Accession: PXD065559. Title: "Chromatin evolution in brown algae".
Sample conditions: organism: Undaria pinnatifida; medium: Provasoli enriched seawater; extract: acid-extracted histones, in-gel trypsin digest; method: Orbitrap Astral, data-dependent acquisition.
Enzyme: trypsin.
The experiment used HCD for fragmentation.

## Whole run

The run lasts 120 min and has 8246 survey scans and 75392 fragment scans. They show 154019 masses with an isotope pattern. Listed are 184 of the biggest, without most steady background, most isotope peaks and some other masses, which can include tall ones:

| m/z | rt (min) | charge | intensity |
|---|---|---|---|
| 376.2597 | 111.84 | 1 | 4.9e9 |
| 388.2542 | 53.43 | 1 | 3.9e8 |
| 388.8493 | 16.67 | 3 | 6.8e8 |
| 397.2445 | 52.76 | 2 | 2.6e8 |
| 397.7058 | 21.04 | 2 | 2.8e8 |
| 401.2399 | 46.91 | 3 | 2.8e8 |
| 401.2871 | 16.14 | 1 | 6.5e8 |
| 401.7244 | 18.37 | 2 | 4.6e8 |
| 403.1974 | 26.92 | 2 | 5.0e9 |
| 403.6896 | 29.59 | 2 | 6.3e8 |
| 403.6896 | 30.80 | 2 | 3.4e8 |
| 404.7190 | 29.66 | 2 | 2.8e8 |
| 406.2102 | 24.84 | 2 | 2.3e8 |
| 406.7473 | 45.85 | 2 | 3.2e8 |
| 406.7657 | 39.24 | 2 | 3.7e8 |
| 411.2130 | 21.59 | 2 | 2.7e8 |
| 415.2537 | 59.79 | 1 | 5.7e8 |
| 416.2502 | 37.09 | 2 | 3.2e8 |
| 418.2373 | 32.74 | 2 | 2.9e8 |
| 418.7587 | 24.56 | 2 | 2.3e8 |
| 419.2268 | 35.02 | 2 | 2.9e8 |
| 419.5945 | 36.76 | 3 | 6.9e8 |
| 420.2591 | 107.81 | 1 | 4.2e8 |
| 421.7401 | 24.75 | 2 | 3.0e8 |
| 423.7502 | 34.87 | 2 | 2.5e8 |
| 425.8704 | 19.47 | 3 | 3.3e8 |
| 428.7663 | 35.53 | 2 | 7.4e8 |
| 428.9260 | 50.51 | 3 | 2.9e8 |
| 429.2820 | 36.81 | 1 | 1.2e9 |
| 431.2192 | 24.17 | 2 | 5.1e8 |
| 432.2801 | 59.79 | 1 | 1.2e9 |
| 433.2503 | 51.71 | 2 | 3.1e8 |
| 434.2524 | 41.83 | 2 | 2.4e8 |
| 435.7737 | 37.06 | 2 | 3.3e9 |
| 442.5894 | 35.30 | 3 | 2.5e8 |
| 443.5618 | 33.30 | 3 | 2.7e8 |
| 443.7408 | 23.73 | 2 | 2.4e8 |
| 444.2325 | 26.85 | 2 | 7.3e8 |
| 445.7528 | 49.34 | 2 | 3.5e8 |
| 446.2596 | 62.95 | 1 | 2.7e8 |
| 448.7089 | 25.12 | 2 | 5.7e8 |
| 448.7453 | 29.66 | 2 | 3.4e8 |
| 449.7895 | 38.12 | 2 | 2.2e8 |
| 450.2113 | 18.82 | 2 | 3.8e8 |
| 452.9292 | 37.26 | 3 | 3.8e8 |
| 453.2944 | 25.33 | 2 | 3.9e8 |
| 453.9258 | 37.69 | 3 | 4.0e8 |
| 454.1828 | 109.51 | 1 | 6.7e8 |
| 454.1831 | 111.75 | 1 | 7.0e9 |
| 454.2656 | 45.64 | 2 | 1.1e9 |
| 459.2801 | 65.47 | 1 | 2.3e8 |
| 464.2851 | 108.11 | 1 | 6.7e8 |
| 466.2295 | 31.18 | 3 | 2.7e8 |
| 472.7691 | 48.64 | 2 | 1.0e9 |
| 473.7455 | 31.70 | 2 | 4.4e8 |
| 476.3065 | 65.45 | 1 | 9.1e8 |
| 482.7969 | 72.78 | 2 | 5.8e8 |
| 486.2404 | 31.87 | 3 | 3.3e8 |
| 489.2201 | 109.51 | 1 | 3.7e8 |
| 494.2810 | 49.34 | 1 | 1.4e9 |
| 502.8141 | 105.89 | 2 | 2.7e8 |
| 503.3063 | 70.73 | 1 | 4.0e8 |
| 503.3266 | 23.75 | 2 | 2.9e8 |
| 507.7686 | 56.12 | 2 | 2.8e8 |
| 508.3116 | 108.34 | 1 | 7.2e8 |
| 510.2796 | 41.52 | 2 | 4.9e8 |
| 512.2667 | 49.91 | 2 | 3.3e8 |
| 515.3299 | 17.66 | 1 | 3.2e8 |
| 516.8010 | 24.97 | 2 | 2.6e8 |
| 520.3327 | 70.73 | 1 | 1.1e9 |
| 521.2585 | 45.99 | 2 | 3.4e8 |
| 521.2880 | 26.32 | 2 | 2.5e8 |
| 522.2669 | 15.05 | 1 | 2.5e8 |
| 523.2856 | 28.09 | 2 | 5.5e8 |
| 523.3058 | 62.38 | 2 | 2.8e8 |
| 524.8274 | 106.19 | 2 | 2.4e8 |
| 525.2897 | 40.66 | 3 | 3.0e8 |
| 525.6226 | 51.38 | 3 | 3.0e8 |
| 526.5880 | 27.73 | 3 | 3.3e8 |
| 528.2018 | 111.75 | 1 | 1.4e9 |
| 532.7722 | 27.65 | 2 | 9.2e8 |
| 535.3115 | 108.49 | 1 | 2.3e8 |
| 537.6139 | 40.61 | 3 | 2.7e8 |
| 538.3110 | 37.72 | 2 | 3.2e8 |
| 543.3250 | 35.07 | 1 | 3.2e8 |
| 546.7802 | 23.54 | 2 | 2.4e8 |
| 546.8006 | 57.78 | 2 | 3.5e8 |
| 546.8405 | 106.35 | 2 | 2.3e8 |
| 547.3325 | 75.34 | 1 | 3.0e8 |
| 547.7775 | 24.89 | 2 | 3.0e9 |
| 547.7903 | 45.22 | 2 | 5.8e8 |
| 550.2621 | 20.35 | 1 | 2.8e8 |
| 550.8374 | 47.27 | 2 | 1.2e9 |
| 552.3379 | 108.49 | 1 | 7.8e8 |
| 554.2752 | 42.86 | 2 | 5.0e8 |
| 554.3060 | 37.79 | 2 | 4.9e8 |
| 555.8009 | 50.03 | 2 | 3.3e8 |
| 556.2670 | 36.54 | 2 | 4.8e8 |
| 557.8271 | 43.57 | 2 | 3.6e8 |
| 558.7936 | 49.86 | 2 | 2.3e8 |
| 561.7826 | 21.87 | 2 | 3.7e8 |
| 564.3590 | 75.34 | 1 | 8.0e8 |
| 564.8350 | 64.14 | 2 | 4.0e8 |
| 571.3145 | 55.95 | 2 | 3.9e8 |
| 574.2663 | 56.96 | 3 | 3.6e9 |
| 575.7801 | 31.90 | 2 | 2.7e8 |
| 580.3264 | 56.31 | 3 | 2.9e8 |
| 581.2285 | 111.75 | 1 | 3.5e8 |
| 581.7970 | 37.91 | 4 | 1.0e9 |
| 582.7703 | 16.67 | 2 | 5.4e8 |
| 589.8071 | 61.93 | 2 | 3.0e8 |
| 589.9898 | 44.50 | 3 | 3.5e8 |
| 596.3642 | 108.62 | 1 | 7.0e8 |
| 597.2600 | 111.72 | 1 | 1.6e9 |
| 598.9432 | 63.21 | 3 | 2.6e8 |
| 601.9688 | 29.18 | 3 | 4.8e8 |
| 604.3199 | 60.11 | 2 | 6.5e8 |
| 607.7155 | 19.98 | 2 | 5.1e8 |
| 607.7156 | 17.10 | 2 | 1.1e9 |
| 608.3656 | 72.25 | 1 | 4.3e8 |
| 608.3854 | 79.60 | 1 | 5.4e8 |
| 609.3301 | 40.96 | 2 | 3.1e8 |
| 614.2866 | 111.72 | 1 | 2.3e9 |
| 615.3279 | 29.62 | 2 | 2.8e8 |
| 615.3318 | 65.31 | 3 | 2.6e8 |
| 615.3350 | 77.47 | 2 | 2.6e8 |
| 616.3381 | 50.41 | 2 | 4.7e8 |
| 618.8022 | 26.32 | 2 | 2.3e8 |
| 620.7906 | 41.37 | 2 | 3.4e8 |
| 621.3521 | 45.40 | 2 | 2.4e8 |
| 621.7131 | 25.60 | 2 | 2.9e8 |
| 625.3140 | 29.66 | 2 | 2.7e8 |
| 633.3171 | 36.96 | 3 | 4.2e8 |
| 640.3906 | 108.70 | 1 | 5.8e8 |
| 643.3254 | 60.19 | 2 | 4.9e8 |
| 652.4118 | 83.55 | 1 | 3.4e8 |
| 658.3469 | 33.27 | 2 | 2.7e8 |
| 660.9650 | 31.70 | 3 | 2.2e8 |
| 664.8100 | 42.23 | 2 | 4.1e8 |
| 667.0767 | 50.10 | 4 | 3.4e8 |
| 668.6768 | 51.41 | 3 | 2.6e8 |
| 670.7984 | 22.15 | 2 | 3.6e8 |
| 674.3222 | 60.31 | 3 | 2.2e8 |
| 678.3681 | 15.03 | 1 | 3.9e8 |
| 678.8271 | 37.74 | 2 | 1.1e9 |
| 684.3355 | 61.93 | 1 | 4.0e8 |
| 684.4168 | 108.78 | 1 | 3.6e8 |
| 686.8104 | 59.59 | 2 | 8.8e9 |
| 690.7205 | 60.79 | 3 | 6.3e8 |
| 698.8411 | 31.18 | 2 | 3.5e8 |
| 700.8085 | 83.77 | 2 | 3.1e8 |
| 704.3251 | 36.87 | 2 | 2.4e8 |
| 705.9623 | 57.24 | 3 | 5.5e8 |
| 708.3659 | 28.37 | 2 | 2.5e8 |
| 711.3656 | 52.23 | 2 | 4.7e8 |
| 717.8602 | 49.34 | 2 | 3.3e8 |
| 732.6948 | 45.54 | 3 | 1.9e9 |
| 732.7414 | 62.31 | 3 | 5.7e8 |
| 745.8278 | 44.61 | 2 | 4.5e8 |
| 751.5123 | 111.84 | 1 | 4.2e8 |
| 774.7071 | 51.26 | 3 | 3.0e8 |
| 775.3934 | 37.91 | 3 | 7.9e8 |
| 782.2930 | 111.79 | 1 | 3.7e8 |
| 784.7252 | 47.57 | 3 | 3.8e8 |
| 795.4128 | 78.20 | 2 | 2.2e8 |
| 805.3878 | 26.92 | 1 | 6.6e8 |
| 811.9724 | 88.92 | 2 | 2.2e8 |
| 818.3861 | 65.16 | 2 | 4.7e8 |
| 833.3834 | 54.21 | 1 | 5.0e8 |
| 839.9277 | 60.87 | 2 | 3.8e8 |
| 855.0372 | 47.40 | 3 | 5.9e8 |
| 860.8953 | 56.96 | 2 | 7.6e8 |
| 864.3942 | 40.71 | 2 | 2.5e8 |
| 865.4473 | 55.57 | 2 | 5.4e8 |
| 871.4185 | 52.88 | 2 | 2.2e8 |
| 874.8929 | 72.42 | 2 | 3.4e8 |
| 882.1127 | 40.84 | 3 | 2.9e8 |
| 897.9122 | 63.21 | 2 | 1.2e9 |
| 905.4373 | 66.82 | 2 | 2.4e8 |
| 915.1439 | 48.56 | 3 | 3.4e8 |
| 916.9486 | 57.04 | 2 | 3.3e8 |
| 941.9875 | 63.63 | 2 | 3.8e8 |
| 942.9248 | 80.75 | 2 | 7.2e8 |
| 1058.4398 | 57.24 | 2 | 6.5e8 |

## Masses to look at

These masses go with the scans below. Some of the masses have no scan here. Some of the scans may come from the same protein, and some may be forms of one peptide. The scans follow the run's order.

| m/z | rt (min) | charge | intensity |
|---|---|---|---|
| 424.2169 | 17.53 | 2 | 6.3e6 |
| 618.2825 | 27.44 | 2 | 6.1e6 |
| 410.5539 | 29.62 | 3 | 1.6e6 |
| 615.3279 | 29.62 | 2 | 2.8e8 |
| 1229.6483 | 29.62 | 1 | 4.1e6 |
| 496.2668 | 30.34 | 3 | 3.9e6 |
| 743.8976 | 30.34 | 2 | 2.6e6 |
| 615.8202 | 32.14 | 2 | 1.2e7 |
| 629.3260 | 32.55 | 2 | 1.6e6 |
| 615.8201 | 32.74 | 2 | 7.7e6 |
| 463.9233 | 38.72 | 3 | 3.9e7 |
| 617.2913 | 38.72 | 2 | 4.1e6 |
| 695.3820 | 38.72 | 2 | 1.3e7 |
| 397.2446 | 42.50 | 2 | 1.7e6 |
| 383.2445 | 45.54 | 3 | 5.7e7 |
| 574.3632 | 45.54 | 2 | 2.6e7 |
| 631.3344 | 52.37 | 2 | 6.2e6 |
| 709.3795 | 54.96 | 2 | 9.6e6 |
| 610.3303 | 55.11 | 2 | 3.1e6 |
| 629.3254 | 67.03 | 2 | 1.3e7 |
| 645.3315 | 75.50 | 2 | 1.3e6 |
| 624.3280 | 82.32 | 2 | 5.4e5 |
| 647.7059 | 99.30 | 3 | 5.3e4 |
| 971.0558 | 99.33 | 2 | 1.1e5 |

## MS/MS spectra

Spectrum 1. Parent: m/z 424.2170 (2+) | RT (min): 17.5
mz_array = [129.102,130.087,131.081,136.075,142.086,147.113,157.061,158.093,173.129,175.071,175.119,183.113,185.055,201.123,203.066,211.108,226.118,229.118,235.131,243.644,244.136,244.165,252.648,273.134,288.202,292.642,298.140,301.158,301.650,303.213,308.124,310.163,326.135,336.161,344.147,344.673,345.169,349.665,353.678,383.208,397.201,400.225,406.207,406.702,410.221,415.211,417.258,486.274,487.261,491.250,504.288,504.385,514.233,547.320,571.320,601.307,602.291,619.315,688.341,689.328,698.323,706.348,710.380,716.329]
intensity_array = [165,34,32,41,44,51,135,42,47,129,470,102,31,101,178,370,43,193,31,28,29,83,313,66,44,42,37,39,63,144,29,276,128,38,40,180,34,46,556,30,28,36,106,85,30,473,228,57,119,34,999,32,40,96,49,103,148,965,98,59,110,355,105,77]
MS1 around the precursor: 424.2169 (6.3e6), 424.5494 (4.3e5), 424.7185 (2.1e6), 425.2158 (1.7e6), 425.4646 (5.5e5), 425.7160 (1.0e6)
Best match: (fo)-LSDSNKR (85%) or anything else (15%)
Source protein: ATP synthase CF0 subunit B (atpF, A0A6B7IIW8, Scytosiphon promiscuus)
Labelled peaks: 504.288: y4, 619.315: y5, 353.678: y6(2+), 415.211: parent-H2O(2+), 175.119: y1, 211.108: b2-H2O, 706.348: y6, 252.648: y4(2+), 310.163: y5(2+), 417.258: y3, 229.118: b2, 344.673: y6-H2O(2+), 203.066: int SD, 602.291: y5-NH3, 303.213: y2, 175.071: int SD-CO, 326.135: b3-H2O, 487.261: y4-NH3, 601.307: y5-H2O, 201.123: a2, 688.341: y6-H2O, 301.650: y5-NH3(2+), 486.274: y4-H2O, 142.086: b1, 158.093: y1-NH3, 344.147: b3, 301.158: y5-H2O(2+), 185.055: int SD-H2O, 244.136: y4-NH3(2+), 243.644: y4-H2O(2+)

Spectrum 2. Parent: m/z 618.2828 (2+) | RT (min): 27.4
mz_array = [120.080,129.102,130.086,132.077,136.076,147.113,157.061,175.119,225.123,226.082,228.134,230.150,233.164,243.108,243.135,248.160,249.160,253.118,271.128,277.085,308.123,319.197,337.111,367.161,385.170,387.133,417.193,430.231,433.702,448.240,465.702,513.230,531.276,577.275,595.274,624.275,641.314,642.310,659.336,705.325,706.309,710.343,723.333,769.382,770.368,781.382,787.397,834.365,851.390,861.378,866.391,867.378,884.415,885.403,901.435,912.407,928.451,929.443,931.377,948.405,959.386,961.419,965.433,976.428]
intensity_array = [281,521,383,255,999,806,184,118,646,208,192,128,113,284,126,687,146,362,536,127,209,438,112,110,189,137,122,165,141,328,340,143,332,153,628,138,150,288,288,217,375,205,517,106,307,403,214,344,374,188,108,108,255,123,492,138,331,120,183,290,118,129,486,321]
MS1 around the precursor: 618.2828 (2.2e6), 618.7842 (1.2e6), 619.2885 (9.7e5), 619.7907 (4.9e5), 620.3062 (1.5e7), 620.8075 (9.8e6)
Best match: (fo)-EINQQM(ox)EATK (85%) or anything else (15%)
Source protein: ATP synthase CF0 subunit B (atpF, A0A6B7IIW8, Scytosiphon promiscuus)
Labelled peaks: 147.113: y1, 248.160: y2, 595.274: y5, 271.128: b2, 129.102: y1-H2O, 723.333: y6, 901.435: y8-CH4SO, 965.433: y8, 319.197: y3, 130.086: y1-NH3, 706.309: y6-NH3, 851.390: y7, 253.118: b2-H2O, 834.365: y7-NH3, 531.276: y5-CH4SO, 448.240: y4, 948.405: y8-NH3, 659.336: y6-CH4SO, 243.108: int NQ, 705.325: y6-H2O, 787.397: y7-CH4SO, 228.134: int IN, 385.170: b3, 430.231: y4-H2O, 513.230: b4, 230.150: y2-H2O, 277.085: int M(ox)E, 243.135: a2, 417.193: y7-H2O(2+), 367.161: b3-H2O

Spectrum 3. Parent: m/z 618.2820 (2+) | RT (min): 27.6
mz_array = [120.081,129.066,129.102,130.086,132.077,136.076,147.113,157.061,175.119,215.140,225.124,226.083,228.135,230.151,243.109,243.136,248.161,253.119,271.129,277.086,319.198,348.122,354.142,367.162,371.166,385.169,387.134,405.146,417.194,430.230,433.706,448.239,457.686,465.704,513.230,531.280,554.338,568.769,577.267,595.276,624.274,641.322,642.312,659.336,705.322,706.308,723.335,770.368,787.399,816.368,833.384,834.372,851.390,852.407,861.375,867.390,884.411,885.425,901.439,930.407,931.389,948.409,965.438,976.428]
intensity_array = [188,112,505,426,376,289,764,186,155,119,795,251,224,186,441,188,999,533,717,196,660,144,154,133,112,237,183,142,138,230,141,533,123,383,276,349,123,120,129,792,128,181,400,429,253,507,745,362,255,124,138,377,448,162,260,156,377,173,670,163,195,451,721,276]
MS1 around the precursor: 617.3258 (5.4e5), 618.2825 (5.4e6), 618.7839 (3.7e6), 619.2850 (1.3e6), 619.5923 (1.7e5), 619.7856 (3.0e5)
The same precursor as scan 2 and at about the same time. Shared peaks include scan 2's y1, y2, y3, y4, y5, y6, y7 and y8.
Best match: (fo)-EINQQM(ox)EATK (85%) or anything else (15%)
Source protein: ATP synthase CF0 subunit B (atpF, A0A6B7IIW8, Scytosiphon promiscuus)
Labelled peaks: 248.161: y2, 595.276: y5, 147.113: y1, 723.335: y6, 965.438: y8, 271.129: b2, 901.439: y8-CH4SO, 319.198: y3, 253.119: b2-H2O, 448.239: y4, 706.308: y6-NH3, 129.102: y1-H2O, 948.409: y8-NH3, 851.390: y7, 243.109: int NQ, 659.336: y6-CH4SO, 130.086: y1-NH3, 834.372: y7-NH3, 531.280: y5-CH4SO, 513.230: b4, 787.399: y7-CH4SO, 705.322: y6-H2O, 385.169: b3, 430.230: y4-H2O, 228.135: int IN, 277.086: int M(ox)E, 243.136: a2, 230.151: y2-H2O, 387.134: int QM(ox)E-H2O, 348.122: int M(ox)EA, 405.146: int QM(ox)E, 833.384: y7-H2O, 417.194: y7-H2O(2+), 367.162: b3-H2O, 577.267: y5-H2O, 371.166: int NQQ

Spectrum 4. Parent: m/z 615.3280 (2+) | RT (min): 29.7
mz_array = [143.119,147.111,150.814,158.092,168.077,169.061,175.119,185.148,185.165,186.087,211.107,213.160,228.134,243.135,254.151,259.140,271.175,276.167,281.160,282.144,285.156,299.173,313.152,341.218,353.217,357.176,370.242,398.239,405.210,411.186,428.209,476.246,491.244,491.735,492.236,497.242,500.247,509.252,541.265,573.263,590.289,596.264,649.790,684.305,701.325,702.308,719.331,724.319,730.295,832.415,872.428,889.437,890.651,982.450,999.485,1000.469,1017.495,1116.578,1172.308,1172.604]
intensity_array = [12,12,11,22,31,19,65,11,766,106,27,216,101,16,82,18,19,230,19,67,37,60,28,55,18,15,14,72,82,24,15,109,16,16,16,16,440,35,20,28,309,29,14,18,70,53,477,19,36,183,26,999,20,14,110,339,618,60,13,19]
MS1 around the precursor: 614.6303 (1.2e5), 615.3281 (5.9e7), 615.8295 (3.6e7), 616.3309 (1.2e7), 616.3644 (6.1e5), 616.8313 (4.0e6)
Best match: IVQGIENAETR (99%)
Source protein: ATP synthase CF0 subunit B (atpF, A0A6B7IIW8, Scytosiphon promiscuus)
Labelled peaks: 889.437: y8, 185.165: a2, 1017.495: y9, 719.331: y6, 500.247: y9-H2O(2+), 1000.469: y9-NH3, 590.289: y5, 276.167: y2, 213.160: b2, 832.415: y7, 999.485: y9-H2O, 476.246: y4, 186.087: int QG, 228.134: int VQ, 405.210: y3, 398.239: b4, 701.325: y6-H2O, 175.119: y1, 299.173: int QGI, 341.218: b3, 702.308: y6-NH3, 285.156: int VQG, 509.252: y9(2+), 573.263: y5-NH3, 158.092: y1-NH3, 259.140: y2-NH3, 243.135: int IE, 357.176: int IEN, 370.242: a4

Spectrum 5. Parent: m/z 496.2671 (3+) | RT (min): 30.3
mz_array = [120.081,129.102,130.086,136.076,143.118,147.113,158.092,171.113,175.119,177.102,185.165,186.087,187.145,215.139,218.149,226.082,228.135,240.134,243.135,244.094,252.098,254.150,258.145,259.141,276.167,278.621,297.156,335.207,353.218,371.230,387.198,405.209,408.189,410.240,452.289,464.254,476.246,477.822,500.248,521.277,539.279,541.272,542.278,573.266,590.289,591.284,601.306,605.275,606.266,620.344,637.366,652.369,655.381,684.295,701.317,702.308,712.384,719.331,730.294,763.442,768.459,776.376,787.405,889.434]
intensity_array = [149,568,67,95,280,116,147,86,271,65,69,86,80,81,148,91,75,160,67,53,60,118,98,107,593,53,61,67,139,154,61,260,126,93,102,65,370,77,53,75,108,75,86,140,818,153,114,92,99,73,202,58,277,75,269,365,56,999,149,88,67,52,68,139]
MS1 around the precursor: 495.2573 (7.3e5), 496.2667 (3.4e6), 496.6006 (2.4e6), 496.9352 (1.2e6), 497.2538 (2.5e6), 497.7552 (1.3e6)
Against scan 4, this peptide measures about 257.14 Da heavier. Recurring here: scan 4's y1, y2, y3, y4, y5, y6 and y8. Shifted by that mass: scan 4's b4 to 655.381 (b6 here).
Best match: EKIVQGIENAETR (99%)
Source protein: ATP synthase CF0 subunit B (atpF, A0A6B7IIW8, Scytosiphon promiscuus)
Labelled peaks: 719.331: y6, 590.289: y5, 276.167: y2, 476.246: y4, 702.308: y6-NH3, 143.118: int GI-CO, 655.381: b6, 175.119: y1, 701.317: y6-H2O, 405.209: y3, 637.366: b6-H2O, 240.134: b2-H2O, 371.230: b3, 158.092: y1-NH3, 573.266: y5-NH3, 889.434: y8, 353.218: b3-H2O, 259.141: y2-NH3, 452.289: b4-H2O, 258.145: b2, 226.082: int EN-H2O, 186.087: int QG, 171.113: int GI, 215.139: int IE-CO, 228.135: int VQ, 243.135: int IE, 768.459: b7, 387.198: y3-H2O, 500.248: y9-H2O(2+), 244.094: int EN

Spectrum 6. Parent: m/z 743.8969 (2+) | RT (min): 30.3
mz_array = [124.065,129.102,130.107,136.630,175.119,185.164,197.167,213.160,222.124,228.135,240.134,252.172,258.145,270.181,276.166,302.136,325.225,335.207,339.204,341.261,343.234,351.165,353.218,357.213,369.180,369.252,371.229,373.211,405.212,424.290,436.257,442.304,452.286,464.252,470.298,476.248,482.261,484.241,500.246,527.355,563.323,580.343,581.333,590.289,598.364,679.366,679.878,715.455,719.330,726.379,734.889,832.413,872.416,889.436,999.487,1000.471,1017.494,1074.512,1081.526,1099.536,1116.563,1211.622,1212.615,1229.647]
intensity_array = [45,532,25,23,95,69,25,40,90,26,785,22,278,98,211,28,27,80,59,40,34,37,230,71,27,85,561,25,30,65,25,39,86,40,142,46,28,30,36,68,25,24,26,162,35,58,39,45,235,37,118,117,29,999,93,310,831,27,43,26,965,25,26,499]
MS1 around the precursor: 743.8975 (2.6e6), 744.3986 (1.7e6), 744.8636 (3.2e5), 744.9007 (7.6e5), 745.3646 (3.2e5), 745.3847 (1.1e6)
The same neutral mass as scan 5, at another charge and at about the same time. The peaks in common include scan 5's b3, y1, y2, y3, y4, y5, y6 and y8.
Best match: EKIVQGIENAETR (99%)
Source protein: ATP synthase CF0 subunit B (atpF, A0A6B7IIW8, Scytosiphon promiscuus)
Labelled peaks: 889.436: y8, 1116.563: y10, 1017.494: y9, 240.134: b2-H2O, 371.229: b3, 1229.647: y11, 1000.471: y9-NH3, 258.145: b2, 719.330: y6, 353.218: b3-H2O, 276.166: y2, 590.289: y5, 470.298: b4, 734.889: parent-H2O(2+), 832.413: y7, 175.119: y1, 999.487: y9-H2O, 452.286: b4-H2O, 185.164: int IV-CO, 476.248: y4, 213.160: int IV, 442.304: a4, 351.165: y6-H2O(2+), 500.246: y9-H2O(2+), 343.234: a3, 405.212: y3, 872.416: y8-NH3, 302.136: int AET, 1212.615: y11-NH3, 581.333: b5-NH3, 228.135: int VQ, 1099.536: y10-NH3, 1211.622: b11, 580.343: b5-H2O

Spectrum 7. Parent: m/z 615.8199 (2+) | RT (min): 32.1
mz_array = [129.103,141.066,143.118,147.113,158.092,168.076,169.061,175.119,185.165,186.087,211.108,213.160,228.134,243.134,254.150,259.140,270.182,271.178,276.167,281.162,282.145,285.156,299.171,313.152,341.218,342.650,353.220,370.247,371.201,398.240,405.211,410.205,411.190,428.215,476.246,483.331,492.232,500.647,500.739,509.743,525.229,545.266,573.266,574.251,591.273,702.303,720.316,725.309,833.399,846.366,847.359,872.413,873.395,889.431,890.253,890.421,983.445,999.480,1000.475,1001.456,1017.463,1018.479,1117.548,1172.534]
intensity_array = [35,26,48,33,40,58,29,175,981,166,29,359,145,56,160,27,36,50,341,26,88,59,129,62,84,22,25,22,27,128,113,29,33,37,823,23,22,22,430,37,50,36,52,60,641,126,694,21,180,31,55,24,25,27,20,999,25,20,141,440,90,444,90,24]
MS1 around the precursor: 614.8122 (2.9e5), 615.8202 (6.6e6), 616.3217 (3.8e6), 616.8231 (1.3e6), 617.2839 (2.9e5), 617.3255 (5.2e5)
Compared with scan 4, the neutral mass is about 0.98 Da heavier. Recurring here: that scan's b2, b3, b4, y1, y2, y3 and y4. Moved by the same mass: scan 4's y5 to 591.273, y6 to 720.316, y7 to 833.399, y8 to 890.421, y9 to 1018.479.
Best match: IVQGIEN(deam)AETR (99%)
Source protein: ATP synthase CF0 subunit B (atpF, A0A6B7IIW8, Scytosiphon promiscuus)
Labelled peaks: 890.421: y8, 185.165: a2, 476.246: y4, 720.316: y6, 591.273: y5, 1018.479: y9, 1001.456: y9-NH3, 500.739: y9-H2O(2+), 213.160: b2, 276.167: y2, 833.399: y7, 175.119: y1, 186.087: int QG, 228.134: int VQ, 1000.475: y9-H2O, 299.171: int QGI, 398.240: b4, 702.303: y6-H2O, 405.211: y3, 1117.548: y10, 341.218: b3, 574.251: y5-NH3, 285.156: int VQG, 243.134: int IE, 573.266: y5-H2O, 158.092: y1-NH3, 428.215: int QGIE, 509.743: y9(2+), 259.140: y2-NH3, 873.395: y8-NH3, 872.413: y8-H2O, 370.247: a4

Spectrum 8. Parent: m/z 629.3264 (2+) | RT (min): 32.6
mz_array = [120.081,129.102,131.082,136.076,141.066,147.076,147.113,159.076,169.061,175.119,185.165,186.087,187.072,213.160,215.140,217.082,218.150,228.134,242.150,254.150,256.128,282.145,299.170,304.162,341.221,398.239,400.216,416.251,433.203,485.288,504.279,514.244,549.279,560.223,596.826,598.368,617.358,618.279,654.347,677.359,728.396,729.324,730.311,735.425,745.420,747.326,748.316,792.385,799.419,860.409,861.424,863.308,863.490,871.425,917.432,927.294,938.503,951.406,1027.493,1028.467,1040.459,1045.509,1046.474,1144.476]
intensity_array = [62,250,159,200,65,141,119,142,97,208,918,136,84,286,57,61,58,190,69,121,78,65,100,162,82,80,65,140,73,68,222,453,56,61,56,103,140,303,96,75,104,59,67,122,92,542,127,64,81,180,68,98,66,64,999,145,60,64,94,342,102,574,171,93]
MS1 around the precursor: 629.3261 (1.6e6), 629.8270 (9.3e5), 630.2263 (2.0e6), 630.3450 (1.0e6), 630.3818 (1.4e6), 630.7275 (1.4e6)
Relative to scan 4, the neutral mass is about 28.00 Da heavier. Recurring here: scan 4's b2, b3, b4 and y1. Shifted by that mass: scan 4's y2 to 304.162, y3 to 433.203, y5 to 618.279, y6 to 747.326, y7 to 860.409.
Best match: IVQGIENAET(fo)R (90%)
Source protein: ATP synthase CF0 subunit B (atpF, A0A6B7IIW8, Scytosiphon promiscuus)
Labelled peaks: 917.432: y8, 185.165: a2, 747.326: y6, 514.244: y9-H2O(2+), 1028.467: y9-NH3, 618.279: y5, 213.160: b2, 175.119: y1, 228.134: int VQ, 860.409: y7, 304.162: y2, 186.087: int QG, 299.170: int QGI, 341.221: b3, 398.239: b4, 433.203: y3

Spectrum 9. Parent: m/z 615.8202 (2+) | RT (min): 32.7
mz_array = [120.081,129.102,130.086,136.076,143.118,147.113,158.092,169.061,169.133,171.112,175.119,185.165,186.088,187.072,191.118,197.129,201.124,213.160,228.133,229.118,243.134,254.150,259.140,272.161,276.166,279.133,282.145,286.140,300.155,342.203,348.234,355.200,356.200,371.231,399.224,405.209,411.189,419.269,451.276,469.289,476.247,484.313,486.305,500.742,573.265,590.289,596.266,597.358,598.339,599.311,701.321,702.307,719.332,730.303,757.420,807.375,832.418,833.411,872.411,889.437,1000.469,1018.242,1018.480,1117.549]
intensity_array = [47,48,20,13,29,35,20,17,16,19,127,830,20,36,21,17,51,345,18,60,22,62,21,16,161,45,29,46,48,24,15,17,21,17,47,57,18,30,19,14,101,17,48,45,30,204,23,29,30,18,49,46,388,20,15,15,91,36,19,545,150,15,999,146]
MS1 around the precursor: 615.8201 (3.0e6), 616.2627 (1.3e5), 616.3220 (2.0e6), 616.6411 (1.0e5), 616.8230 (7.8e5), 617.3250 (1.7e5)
The same precursor as scan 7. A modification may sit on another residue here, which would move the fragments between the two sites. Recurring here: scan 7's b2, y1, y2, y3, y4, y9 and y10.
Best match: IVQ(deam)GIENAETR (99%)
Source protein: ATP synthase CF0 subunit B (atpF, A0A6B7IIW8, Scytosiphon promiscuus)
Labelled peaks: 1018.480: y9, 185.165: a2, 889.437: y8, 719.332: y6, 213.160: b2, 590.289: y5, 276.166: y2, 1000.469: y9-H2O, 1117.549: y10, 175.119: y1, 476.247: y4, 832.418: y7, 229.118: int VQ(deam), 405.209: y3, 201.124: int VQ(deam)-CO, 701.321: y6-H2O, 300.155: int Q(deam)GI, 399.224: b4, 286.140: int VQ(deam)G, 702.307: y6-NH3, 500.742: y9-H2O(2+), 187.072: int Q(deam)G, 573.265: y5-NH3, 143.118: int GI-CO, 342.203: b3, 243.134: int IE, 259.140: y2-NH3, 186.088: int NA, 158.092: y1-NH3, 872.411: y8-NH3, 171.112: int GI, 371.231: a4

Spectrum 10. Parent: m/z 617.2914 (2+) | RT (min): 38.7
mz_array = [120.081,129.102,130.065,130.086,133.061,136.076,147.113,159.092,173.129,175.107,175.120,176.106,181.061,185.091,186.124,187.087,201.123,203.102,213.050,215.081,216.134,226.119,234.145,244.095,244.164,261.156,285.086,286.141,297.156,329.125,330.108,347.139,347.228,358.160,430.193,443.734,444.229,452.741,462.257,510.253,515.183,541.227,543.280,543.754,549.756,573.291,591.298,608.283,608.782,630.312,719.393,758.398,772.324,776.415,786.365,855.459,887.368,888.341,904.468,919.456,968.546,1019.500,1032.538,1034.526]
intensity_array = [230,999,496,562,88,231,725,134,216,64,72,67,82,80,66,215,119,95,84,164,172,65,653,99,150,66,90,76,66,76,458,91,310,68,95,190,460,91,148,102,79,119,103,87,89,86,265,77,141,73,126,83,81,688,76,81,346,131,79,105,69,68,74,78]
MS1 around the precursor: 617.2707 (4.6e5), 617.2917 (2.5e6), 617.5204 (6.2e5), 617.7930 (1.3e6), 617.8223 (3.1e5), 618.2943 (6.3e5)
Best match: (fo)-WDQGKEDLSK (90%)
Source protein: ATP synthase CF0 subunit B (atpF, A0A6B7IIW8, Scytosiphon promiscuus)
Labelled peaks: 129.102: y1-H2O, 147.113: y1, 776.415: y7, 234.145: y2, 130.086: y1-NH3, 444.229: y8-NH3(2+), 330.108: b2, 347.228: y3, 591.298: y5, 173.129: int LS-CO, 187.087: a1, 443.734: y8-H2O(2+), 216.134: y2-H2O, 215.081: b1, 462.257: y4, 608.782: parent-NH3(2+), 159.092: immonium W, 719.393: y6, 201.123: int LS, 510.253: y9(2+), 244.095: int DQ, 430.193: int GKED, 452.741: y8(2+), 573.291: y5-H2O, 758.398: y7-H2O, 772.324: b6, 904.468: y8, 515.183: b4, 608.283: parent-H2O(2+), 358.160: int EDL, 1019.500: y9, 186.124: int GK

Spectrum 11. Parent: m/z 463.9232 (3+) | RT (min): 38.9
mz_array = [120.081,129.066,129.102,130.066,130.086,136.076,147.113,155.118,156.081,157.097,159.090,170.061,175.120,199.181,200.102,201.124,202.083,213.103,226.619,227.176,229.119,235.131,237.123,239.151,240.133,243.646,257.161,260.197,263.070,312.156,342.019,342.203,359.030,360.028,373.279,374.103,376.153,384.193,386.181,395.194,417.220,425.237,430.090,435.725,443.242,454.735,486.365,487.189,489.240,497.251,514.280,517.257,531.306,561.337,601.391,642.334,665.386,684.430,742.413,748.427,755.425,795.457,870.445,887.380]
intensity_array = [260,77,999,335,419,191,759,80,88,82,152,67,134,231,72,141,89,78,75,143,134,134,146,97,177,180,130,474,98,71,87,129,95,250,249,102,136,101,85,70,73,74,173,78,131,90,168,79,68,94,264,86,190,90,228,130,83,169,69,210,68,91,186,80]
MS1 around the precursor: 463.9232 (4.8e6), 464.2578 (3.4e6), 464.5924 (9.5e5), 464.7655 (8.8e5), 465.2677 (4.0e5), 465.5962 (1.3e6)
Best match: KQWAQM(ox)DIIIK (99%)
Source protein: ATP synthase CF0 subunit B (atpF, A0A6B7IIW8, Scytosiphon promiscuus)
Labelled peaks: 129.102: y1-H2O, 147.113: y1, 260.197: y2, 130.086: y1-NH3, 514.280: b4, 120.081: b2-H2O(2+), 373.279: y3, 199.181: int II-CO, 601.391: y5, 748.427: y6, 240.133: b2-NH3, 684.430: y6-CH4SO, 486.365: y4, 159.090: immonium W, 227.176: int II, 201.124: int DI-CO, 376.153: int M(ox)DI, 229.119: int DI, 443.242: b3, 642.334: b5, 257.161: b2, 342.203: int DII, 263.070: int M(ox)D, 239.151: b2-H2O, 497.251: b4-NH3, 386.181: b6-H2O(2+), 887.380: b7-NH3, 200.102: int AQ, 395.194: b6(2+), 489.240: int M(ox)DII

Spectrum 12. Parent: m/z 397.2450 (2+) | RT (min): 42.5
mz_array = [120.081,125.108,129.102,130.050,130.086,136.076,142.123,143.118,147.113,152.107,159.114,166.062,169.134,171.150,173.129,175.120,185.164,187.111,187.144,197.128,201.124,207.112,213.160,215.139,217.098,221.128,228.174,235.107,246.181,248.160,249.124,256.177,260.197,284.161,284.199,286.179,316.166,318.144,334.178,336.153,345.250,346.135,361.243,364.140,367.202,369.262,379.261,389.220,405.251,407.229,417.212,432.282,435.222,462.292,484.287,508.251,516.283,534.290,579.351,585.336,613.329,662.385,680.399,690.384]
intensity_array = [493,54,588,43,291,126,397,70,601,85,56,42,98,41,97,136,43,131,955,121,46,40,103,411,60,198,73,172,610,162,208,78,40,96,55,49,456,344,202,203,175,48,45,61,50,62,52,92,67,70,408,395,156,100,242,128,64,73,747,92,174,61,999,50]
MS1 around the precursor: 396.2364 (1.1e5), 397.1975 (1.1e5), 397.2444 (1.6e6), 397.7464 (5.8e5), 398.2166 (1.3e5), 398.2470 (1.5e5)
Best match: ITFSVVK (99%)
Source protein: 30S ribosomal protein S8 (rps8, A0A6B7IKG1, Scytosiphon promiscuus)
Labelled peaks: 680.399: y6, 187.144: a2, 579.351: y5, 246.181: y2, 147.113: y1, 129.102: y1-H2O, 120.081: immonium F, 316.166: int FSV-H2O, 215.139: b2, 432.282: y4, 318.144: int TFS-H2O, 130.086: y1-NH3, 249.124: int TF, 336.153: int TFS, 334.178: int FSV, 221.128: int TF-CO, 345.250: y3, 235.107: int FS, 435.222: int TFSV, 197.128: b2-H2O, 662.385: y6-H2O, 217.098: int FS-H2O, 207.112: int FS-CO

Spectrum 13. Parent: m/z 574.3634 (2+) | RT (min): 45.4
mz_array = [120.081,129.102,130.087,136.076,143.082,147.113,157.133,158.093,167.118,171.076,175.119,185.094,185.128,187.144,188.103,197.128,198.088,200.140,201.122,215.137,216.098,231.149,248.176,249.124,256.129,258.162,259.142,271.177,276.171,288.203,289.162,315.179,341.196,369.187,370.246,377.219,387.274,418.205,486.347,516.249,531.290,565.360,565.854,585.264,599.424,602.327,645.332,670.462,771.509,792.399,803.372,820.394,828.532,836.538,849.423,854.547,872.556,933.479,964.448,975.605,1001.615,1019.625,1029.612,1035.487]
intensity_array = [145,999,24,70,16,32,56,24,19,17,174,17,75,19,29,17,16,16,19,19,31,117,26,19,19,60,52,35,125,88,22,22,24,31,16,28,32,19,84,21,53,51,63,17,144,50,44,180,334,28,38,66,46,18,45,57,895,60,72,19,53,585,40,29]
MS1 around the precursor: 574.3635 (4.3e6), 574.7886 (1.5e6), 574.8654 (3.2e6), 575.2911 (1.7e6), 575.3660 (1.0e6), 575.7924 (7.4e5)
Best match: KFTTAIVVLR (99%)
Source protein: ATP synthase CF0 subunit B (atpF, A0A6B7IIW8, Scytosiphon promiscuus)
Labelled peaks: 872.556: y8, 1019.625: y9, 771.509: y7, 670.462: y6, 175.119: y1, 120.081: immonium F, 599.424: y5, 276.171: b2, 288.203: y2, 185.128: int AI, 565.854: parent-NH3(2+), 258.162: b2-H2O, 854.547: y8-H2O, 157.133: int AI-CO, 1001.615: y9-H2O, 531.290: b5-H2O, 259.142: b2-NH3, 565.360: parent-H2O(2+), 271.177: y2-NH3, 387.274: y3, 377.219: b3, 248.176: a2, 158.093: y1-NH3, 249.124: int FT, 370.246: y3-NH3

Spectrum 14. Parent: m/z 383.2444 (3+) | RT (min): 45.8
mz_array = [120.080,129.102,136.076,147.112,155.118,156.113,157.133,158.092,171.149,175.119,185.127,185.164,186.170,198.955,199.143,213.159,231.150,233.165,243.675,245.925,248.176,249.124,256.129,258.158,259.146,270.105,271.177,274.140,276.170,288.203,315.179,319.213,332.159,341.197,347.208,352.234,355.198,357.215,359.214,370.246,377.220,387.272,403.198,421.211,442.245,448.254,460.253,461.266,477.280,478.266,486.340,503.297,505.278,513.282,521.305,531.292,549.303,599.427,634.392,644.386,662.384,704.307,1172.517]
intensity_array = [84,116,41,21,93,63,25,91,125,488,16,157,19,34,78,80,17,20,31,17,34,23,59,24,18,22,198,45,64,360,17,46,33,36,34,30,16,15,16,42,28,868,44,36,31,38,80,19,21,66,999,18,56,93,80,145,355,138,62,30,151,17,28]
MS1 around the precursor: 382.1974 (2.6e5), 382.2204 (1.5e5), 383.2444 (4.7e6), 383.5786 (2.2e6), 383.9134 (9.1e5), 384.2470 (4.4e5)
The same neutral mass as scan 13, in a different charge state and at about the same time. Recurring here: that scan's b2, b3, y1, y2, y3 and y5.
Best match: KFTTAIVVLR (99%)
Source protein: ATP synthase CF0 subunit B (atpF, A0A6B7IIW8, Scytosiphon promiscuus)
Labelled peaks: 486.340: y4, 387.272: y3, 175.119: y1, 288.203: y2, 549.303: b5, 271.177: y2-NH3, 185.164: int IV-CO, 662.384: b6, 531.292: b5-H2O, 599.427: y5, 171.149: int VV-CO, 158.092: y1-NH3, 120.080: immonium F, 213.159: int IV, 460.253: b4-H2O, 521.305: a5, 199.143: int VV, 478.266: b4, 276.170: b2, 634.392: a6, 256.129: int TTA-H2O, 274.140: int TTA, 370.246: y3-NH3, 421.211: int FTTA, 248.176: a2, 243.675: y4(2+), 377.220: b3, 157.133: int AI-CO, 258.158: b2-H2O, 249.124: int FT, 186.170: int IV-CO+i, 259.146: b2-NH3, 185.127: int AI

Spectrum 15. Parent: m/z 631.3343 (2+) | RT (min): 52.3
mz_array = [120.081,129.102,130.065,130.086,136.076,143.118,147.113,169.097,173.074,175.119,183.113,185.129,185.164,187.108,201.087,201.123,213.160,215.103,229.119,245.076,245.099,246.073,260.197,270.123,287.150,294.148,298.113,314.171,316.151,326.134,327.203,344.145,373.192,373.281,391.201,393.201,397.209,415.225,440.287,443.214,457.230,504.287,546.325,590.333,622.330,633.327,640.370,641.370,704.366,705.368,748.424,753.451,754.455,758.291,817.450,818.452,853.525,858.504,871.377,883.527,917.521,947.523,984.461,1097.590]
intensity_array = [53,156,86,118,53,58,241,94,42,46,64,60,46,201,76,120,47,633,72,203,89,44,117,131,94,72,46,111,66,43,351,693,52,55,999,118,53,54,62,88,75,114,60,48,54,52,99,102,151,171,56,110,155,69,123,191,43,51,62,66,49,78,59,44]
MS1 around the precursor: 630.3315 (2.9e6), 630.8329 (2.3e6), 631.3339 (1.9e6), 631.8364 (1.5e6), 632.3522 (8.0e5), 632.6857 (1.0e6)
Relative to scan 11, this peptide measures about 128.09 Da lighter. The peaks in common include that scan's y1, y2, y3 and y6.
Best match: QWAQM(ox)DIIIK (90%)
Source protein: ATP synthase CF0 subunit B (atpF, A0A6B7IIW8, Scytosiphon promiscuus)
Labelled peaks: 147.113: y1, 129.102: y1-H2O, 130.086: y1-NH3, 260.197: y2, 287.150: a2, 947.523: y8, 758.291: b6-H2O, 883.527: y8-CH4SO, 871.377: b7-H2O, 984.461: b8-H2O, 748.424: y6, 373.281: y3, 622.330: parent-H2O(2+)

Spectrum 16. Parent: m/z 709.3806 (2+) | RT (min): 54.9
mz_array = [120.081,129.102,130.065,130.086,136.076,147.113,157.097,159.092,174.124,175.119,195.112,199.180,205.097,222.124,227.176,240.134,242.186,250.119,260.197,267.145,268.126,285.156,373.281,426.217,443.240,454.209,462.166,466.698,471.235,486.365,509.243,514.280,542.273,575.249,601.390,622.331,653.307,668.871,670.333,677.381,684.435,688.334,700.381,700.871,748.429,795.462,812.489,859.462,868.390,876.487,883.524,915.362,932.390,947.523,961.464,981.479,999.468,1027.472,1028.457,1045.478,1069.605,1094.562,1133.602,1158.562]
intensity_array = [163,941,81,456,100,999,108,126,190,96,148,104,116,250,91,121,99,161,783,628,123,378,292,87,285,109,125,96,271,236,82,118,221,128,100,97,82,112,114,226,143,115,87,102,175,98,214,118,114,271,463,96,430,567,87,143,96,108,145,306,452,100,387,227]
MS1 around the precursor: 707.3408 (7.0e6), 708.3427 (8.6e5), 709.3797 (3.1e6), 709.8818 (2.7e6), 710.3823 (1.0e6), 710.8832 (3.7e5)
Compared with scan 11, the neutral mass is about 28.00 Da heavier. The peaks in common include that scan's y1, y2, y3, y4, y5 and y6. Shifted by that mass: that scan's b2 to 285.156, b3 to 471.235, b4 to 542.273, b5 to 670.333.
Best match: (fo)-KQWAQM(ox)DIIIK (90%)
Source protein: ATP synthase CF0 subunit B (atpF, A0A6B7IIW8, Scytosiphon promiscuus)
Labelled peaks: 147.113: y1, 129.102: a1, 260.197: y2, 267.145: b2-H2O, 947.523: y8, 883.524: y8-CH4SO, 130.086: y1-NH3, 1069.605: y9-CH4SO, 932.390: b7, 1133.602: y9, 285.156: b2, 1045.478: b8, 373.281: y3, 443.240: a3, 471.235: b3, 876.487: y7, 486.365: y4, 1158.562: b9, 677.381: parent-CH4SO(2+), 542.273: b4, 812.489: y7-CH4SO, 748.429: y6, 1028.457: b8-NH3, 981.479: b8-CH4SO, 159.092: immonium W, 462.166: int AQM(ox)D, 268.126: b2-NH3, 514.280: a4, 859.462: y7-NH3, 670.333: b5, 868.390: b7-CH4SO, 454.209: b3-NH3, 1027.472: b8-H2O, 157.097: b1, 199.180: int II-CO, 700.871: parent-NH3(2+), 601.390: y5, 1094.562: b9-CH4SO, 242.186: y2-H2O, 622.331: y10-H2O(2+), 915.362: b7-NH3, 466.698: b7(2+), 227.176: int II, 700.381: parent-H2O(2+), 653.307: b5-NH3

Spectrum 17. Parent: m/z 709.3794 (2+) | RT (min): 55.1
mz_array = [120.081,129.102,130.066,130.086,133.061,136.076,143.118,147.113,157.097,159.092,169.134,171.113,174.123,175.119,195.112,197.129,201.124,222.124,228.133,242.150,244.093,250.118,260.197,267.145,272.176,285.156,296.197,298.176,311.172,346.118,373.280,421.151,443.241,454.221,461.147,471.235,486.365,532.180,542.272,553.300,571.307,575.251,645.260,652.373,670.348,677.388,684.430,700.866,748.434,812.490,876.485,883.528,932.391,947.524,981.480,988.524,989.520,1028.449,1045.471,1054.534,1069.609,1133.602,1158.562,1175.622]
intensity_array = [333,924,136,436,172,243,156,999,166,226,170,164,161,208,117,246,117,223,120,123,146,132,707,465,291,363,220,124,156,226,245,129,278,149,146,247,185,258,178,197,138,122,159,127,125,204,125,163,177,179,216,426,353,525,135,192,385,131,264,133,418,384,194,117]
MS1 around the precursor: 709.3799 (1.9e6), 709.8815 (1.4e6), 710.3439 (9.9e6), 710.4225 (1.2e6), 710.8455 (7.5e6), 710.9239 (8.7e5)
Same precursor as scan 16 and at about the same time. The peaks in common include that scan's y1, y2, y3, y4, y6, y7, y8 and y9.
Best match: (fo)-KQWAQM(ox)DIIIK (85%) or anything else (15%)
Source protein: ATP synthase CF0 subunit B (atpF, A0A6B7IIW8, Scytosiphon promiscuus)
Labelled peaks: 147.113: y1, 129.102: a1, 260.197: y2, 947.524: y8, 267.145: b2-H2O, 130.086: y1-NH3, 883.528: y8-CH4SO, 1069.609: y9-CH4SO, 1133.602: y9, 285.156: b2, 932.391: b7, 443.241: a3, 1045.471: b8, 471.235: b3, 373.280: y3, 159.092: immonium W, 876.485: y7, 1158.562: b9, 486.365: y4, 812.490: y7-CH4SO, 542.272: b4, 748.434: y6, 157.097: b1, 700.866: parent-NH3(2+), 981.480: b8-CH4SO, 1028.449: b8-NH3, 684.430: y6-CH4SO

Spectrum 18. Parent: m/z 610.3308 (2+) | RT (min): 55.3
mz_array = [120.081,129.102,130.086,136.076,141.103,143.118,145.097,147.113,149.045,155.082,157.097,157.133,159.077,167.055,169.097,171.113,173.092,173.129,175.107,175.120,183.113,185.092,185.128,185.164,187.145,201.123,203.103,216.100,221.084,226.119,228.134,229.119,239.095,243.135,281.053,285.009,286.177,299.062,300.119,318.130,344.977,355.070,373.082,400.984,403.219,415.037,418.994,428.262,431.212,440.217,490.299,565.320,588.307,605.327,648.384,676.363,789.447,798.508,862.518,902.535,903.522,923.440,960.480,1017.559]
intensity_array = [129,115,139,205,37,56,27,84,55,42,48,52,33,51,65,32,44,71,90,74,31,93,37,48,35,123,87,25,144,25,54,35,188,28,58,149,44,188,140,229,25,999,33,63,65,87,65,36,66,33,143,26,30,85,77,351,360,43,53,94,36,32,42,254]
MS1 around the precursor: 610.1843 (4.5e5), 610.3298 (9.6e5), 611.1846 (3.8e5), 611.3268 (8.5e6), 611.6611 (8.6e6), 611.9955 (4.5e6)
Best match: TTDIIADTLTR (99%)
Source protein: 30S ribosomal protein S8 (rps8, A0A6B7IKG1, Scytosiphon promiscuus)
Labelled peaks: 789.447: y7, 676.363: y6, 1017.559: y9, 318.130: b3, 490.299: y4, 300.119: b3-H2O, 902.535: y8, 185.092: b2-H2O, 175.107: a2, 203.103: b2, 605.327: y5, 175.120: y1, 431.212: b4, 403.219: a4

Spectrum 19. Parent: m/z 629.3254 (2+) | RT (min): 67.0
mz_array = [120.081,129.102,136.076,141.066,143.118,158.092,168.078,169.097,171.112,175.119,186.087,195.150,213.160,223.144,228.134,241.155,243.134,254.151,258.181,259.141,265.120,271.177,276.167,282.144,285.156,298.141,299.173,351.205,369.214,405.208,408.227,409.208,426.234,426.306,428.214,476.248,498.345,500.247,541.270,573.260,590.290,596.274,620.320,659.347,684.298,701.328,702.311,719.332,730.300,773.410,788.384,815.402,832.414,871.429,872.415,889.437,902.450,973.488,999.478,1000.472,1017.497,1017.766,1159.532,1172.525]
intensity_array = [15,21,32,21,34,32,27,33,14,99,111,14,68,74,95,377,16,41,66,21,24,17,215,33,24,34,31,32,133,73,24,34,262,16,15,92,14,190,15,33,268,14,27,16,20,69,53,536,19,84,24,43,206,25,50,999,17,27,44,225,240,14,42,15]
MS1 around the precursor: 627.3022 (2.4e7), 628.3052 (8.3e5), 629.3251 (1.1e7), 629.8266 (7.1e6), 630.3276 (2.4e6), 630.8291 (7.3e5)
Relative to scan 4, this peptide measures about 27.99 Da heavier. Shared peaks include that scan's y2, y3, y4, y5, y6, y7, y8 and y9. Moved by the same mass: that scan's b2 to 241.155, b3 to 369.214, b4 to 426.234.
Best match: (fo)-IVQGIENAETR (70%) or anything else (30%)
Source protein: ATP synthase CF0 subunit B (atpF, A0A6B7IIW8, Scytosiphon promiscuus), if the peptide is right
Labelled peaks: 889.437: y8, 719.332: y6, 241.155: b2, 590.290: y5, 426.234: b4, 1017.497: y9, 1000.472: y9-NH3, 276.167: y2, 832.414: y7, 500.247: y9-H2O(2+), 369.214: b3, 186.087: int QG, 175.119: y1, 228.134: int VQ, 476.248: y4, 223.144: b2-H2O, 405.208: y3, 701.328: y6-H2O, 213.160: a2, 702.311: y6-NH3, 872.415: y8-NH3, 999.478: y9-H2O, 409.208: b4-NH3, 143.118: int GI-CO, 573.260: y5-NH3, 351.205: b3-H2O, 158.092: y1-NH3, 299.173: int QGI, 620.320: parent-H2O(2+), 871.429: y8-H2O, 408.227: b4-H2O, 285.156: int VQG, 259.141: y2-NH3, 243.134: int IE, 428.214: int QGIE, 171.112: int GI

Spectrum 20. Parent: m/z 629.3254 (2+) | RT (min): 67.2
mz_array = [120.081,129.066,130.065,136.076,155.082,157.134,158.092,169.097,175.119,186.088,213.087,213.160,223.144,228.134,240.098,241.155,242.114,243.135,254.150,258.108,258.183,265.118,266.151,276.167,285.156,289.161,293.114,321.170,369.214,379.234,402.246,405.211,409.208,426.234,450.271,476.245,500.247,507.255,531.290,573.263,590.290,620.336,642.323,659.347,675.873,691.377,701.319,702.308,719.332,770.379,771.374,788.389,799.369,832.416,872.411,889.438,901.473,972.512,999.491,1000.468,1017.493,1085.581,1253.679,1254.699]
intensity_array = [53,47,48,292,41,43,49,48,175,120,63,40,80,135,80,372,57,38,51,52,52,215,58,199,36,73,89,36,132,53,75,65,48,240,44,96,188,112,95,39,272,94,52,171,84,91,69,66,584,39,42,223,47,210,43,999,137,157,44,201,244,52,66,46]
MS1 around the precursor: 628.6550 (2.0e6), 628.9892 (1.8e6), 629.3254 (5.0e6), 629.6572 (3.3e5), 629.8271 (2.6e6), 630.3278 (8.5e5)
Relative to scan 4, the neutral mass is about 27.99 Da heavier. The peaks in common include scan 4's y2, y3, y4, y5, y6, y7, y8 and y9. Shifted by that mass: scan 4's b2 to 241.155, b3 to 369.214, b4 to 426.234.
Best match: (fo)-IVQGIENAETR (80%) or anything else (20%)
Source protein: ATP synthase CF0 subunit B (atpF, A0A6B7IIW8, Scytosiphon promiscuus), if the peptide is right
Labelled peaks: 889.438: y8, 719.332: y6, 241.155: b2, 590.290: y5, 1017.493: y9, 426.234: b4, 832.416: y7, 1000.468: y9-NH3, 276.167: y2, 500.247: y9-H2O(2+), 175.119: y1, 228.134: int VQ, 369.214: b3, 186.088: int QG, 476.245: y4, 223.144: b2-H2O, 701.319: y6-H2O, 702.308: y6-NH3, 405.211: y3, 158.092: y1-NH3, 409.208: b4-NH3, 999.491: y9-H2O, 872.411: y8-NH3, 213.160: a2, 573.263: y5-NH3, 243.135: int IE, 285.156: int VQG

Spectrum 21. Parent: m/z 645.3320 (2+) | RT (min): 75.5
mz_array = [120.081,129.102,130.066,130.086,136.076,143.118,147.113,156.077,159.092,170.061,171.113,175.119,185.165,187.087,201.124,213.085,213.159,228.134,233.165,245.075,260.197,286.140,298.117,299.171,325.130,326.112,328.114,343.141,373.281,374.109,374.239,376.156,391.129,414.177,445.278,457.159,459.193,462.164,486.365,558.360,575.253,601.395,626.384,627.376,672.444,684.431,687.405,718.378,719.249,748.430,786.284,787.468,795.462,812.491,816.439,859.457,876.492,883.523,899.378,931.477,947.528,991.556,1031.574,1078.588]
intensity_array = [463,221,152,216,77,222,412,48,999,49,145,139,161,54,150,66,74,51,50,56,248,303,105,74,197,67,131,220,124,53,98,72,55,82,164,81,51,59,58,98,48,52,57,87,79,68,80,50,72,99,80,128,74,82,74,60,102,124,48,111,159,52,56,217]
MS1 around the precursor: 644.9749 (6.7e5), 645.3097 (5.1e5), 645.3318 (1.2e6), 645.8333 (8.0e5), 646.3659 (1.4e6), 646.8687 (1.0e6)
Relative to scan 15, this peptide measures about 28.00 Da heavier. Recurring here: that scan's y1, y2, y3, y6 and y8.
Best match: (fo)-QWAQM(ox)DIIIK (80%) or anything else (20%)
Source protein: ATP synthase CF0 subunit B (atpF, A0A6B7IIW8, Scytosiphon promiscuus), if the peptide is right
Labelled peaks: 159.092: immonium W, 147.113: y1, 260.197: y2, 129.102: y1-H2O, 343.141: b2, 130.086: y1-NH3, 325.130: b2-H2O, 947.528: y8, 373.281: y3, 883.523: y8-CH4SO, 876.492: y7, 748.430: y6, 414.177: b3, 812.491: y7-CH4SO, 786.284: b6-H2O, 376.156: int M(ox)DI, 684.431: y6-CH4SO, 326.112: b2-NH3, 859.457: y7-NH3, 462.164: int AQM(ox)D, 486.365: y4, 391.129: int QM(ox)D, 601.395: y5, 899.378: b7-H2O

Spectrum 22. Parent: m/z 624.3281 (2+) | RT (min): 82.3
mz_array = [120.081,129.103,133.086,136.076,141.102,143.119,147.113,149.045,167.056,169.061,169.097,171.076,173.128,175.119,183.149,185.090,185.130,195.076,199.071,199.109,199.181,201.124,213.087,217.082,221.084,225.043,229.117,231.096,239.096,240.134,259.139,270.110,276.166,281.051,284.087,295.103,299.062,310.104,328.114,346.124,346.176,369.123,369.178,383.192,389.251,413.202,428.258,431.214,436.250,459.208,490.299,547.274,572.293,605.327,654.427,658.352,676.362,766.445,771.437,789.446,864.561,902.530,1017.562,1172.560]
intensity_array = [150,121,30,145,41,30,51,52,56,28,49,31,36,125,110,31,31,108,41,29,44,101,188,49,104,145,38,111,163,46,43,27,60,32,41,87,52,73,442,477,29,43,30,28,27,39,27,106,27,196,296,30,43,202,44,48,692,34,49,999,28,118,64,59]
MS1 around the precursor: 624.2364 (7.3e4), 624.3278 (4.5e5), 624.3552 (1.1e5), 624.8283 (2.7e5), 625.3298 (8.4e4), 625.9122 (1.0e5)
Relative to scan 18, this peptide measures about 27.99 Da heavier. The peaks in common include that scan's y1, y4, y5, y6, y7, y8 and y9. Moved by the same mass: scan 18's b2 to 231.096, b3 to 346.124, b4 to 459.208.
Best match: (fo)-TTDIIADTLTR (90%)
Source protein: 30S ribosomal protein S8 (rps8, A0A6B7IKG1, Scytosiphon promiscuus)
Labelled peaks: 789.446: y7, 676.362: y6, 346.124: b3, 328.114: b3-H2O, 490.299: y4, 605.327: y5, 459.208: b4, 213.087: b2-H2O, 175.119: y1, 902.530: y8, 231.096: b2, 431.214: a4, 201.124: int DI-CO, 1017.562: y9, 276.166: y2, 771.437: y7-H2O, 217.082: int TD, 658.352: y6-H2O, 259.139: y2-NH3, 572.293: b5, 199.071: int TD-H2O, 229.117: int DI, 185.130: int IA, 389.251: y3

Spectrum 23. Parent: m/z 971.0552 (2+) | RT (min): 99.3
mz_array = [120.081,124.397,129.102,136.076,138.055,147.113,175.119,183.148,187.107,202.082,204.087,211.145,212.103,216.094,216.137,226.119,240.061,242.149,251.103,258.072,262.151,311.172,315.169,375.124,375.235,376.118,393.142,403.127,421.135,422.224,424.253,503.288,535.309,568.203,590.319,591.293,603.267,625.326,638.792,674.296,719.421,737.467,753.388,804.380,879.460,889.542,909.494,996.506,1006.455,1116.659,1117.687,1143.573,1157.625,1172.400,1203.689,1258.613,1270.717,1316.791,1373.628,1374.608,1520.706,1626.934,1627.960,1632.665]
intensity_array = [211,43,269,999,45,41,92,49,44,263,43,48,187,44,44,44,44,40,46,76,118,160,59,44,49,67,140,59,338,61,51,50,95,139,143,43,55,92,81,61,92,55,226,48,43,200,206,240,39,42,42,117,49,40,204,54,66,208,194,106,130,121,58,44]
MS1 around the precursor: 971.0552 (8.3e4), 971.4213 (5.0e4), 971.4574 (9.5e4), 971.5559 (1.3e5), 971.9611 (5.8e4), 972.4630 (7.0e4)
Best match: SNLPNVLSNLGIAILSTSK (99%)
Source protein: 30S ribosomal protein S8 (rps8, A0A6B7IKG1, Scytosiphon promiscuus)
Labelled peaks: 129.102: y1-H2O, 202.082: b2, 1316.791: y13, 1203.689: y12, 889.542: y9, 311.172: int PNV, 1626.934: y16, 535.309: y5, 625.326: b6, 719.421: y7, 422.224: y4, 315.169: b3, 424.253: int LPNV, 216.137: y2-H2O, 1116.659: y11, 147.113: y1, 242.149: int GIA

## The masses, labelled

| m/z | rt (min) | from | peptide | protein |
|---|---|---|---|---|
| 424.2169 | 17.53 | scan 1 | (fo)-LSDSNKR | atpF |
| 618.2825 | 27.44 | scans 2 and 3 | (fo)-EINQQM(ox)EATK | atpF |
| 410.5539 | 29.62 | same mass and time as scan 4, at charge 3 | IVQGIENAETR | atpF |
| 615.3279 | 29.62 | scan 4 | IVQGIENAETR | atpF |
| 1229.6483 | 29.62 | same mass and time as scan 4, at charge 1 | IVQGIENAETR | atpF |
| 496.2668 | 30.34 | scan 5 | EKIVQGIENAETR | atpF |
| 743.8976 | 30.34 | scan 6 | EKIVQGIENAETR | atpF |
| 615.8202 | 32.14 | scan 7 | IVQGIEN(deam)AETR | atpF |
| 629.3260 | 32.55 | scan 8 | IVQGIENAET(fo)R | atpF |
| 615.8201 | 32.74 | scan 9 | IVQ(deam)GIENAETR | atpF |
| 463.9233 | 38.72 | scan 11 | KQWAQM(ox)DIIIK | atpF |
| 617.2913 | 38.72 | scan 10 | (fo)-WDQGKEDLSK | atpF |
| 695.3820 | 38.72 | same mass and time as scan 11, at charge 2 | KQWAQM(ox)DIIIK | atpF |
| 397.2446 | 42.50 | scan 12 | ITFSVVK | rps8 |
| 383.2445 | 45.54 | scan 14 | KFTTAIVVLR | atpF |
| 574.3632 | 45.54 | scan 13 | KFTTAIVVLR | atpF |
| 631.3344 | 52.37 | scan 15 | QWAQM(ox)DIIIK | atpF |
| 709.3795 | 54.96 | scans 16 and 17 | (fo)-KQWAQM(ox)DIIIK | atpF |
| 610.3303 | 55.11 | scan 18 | TTDIIADTLTR | rps8 |
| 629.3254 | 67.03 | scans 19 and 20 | (fo)-IVQGIENAETR (uncertain) | atpF, if the peptide is right |
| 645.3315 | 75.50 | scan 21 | (fo)-QWAQM(ox)DIIIK (uncertain) | atpF, if the peptide is right |
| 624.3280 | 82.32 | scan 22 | (fo)-TTDIIADTLTR | rps8 |
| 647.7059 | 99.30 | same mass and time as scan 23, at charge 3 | SNLPNVLSNLGIAILSTSK | rps8 |
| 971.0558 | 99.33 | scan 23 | SNLPNVLSNLGIAILSTSK | rps8 |

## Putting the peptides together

- Scans 1, 2, 3, 4, 5, 6, 7, 8, 9, 10, 11, 13, 14, 15, 16 and 17: 8 peptides of ATP synthase CF0 subunit B (atpF, A0A6B7IIW8, Scytosiphon promiscuus). These scans cover residues 54-73, 79-99 and 107-126 of its 174 residues. Scans 19, 20 and 21 may belong here too.
- Scans 12, 18, 22 and 23: 3 peptides of 30S ribosomal protein S8 (rps8, A0A6B7IKG1, Scytosiphon promiscuus). These scans cover residues 2-12, 31-37 and 92-110 of its 132 residues.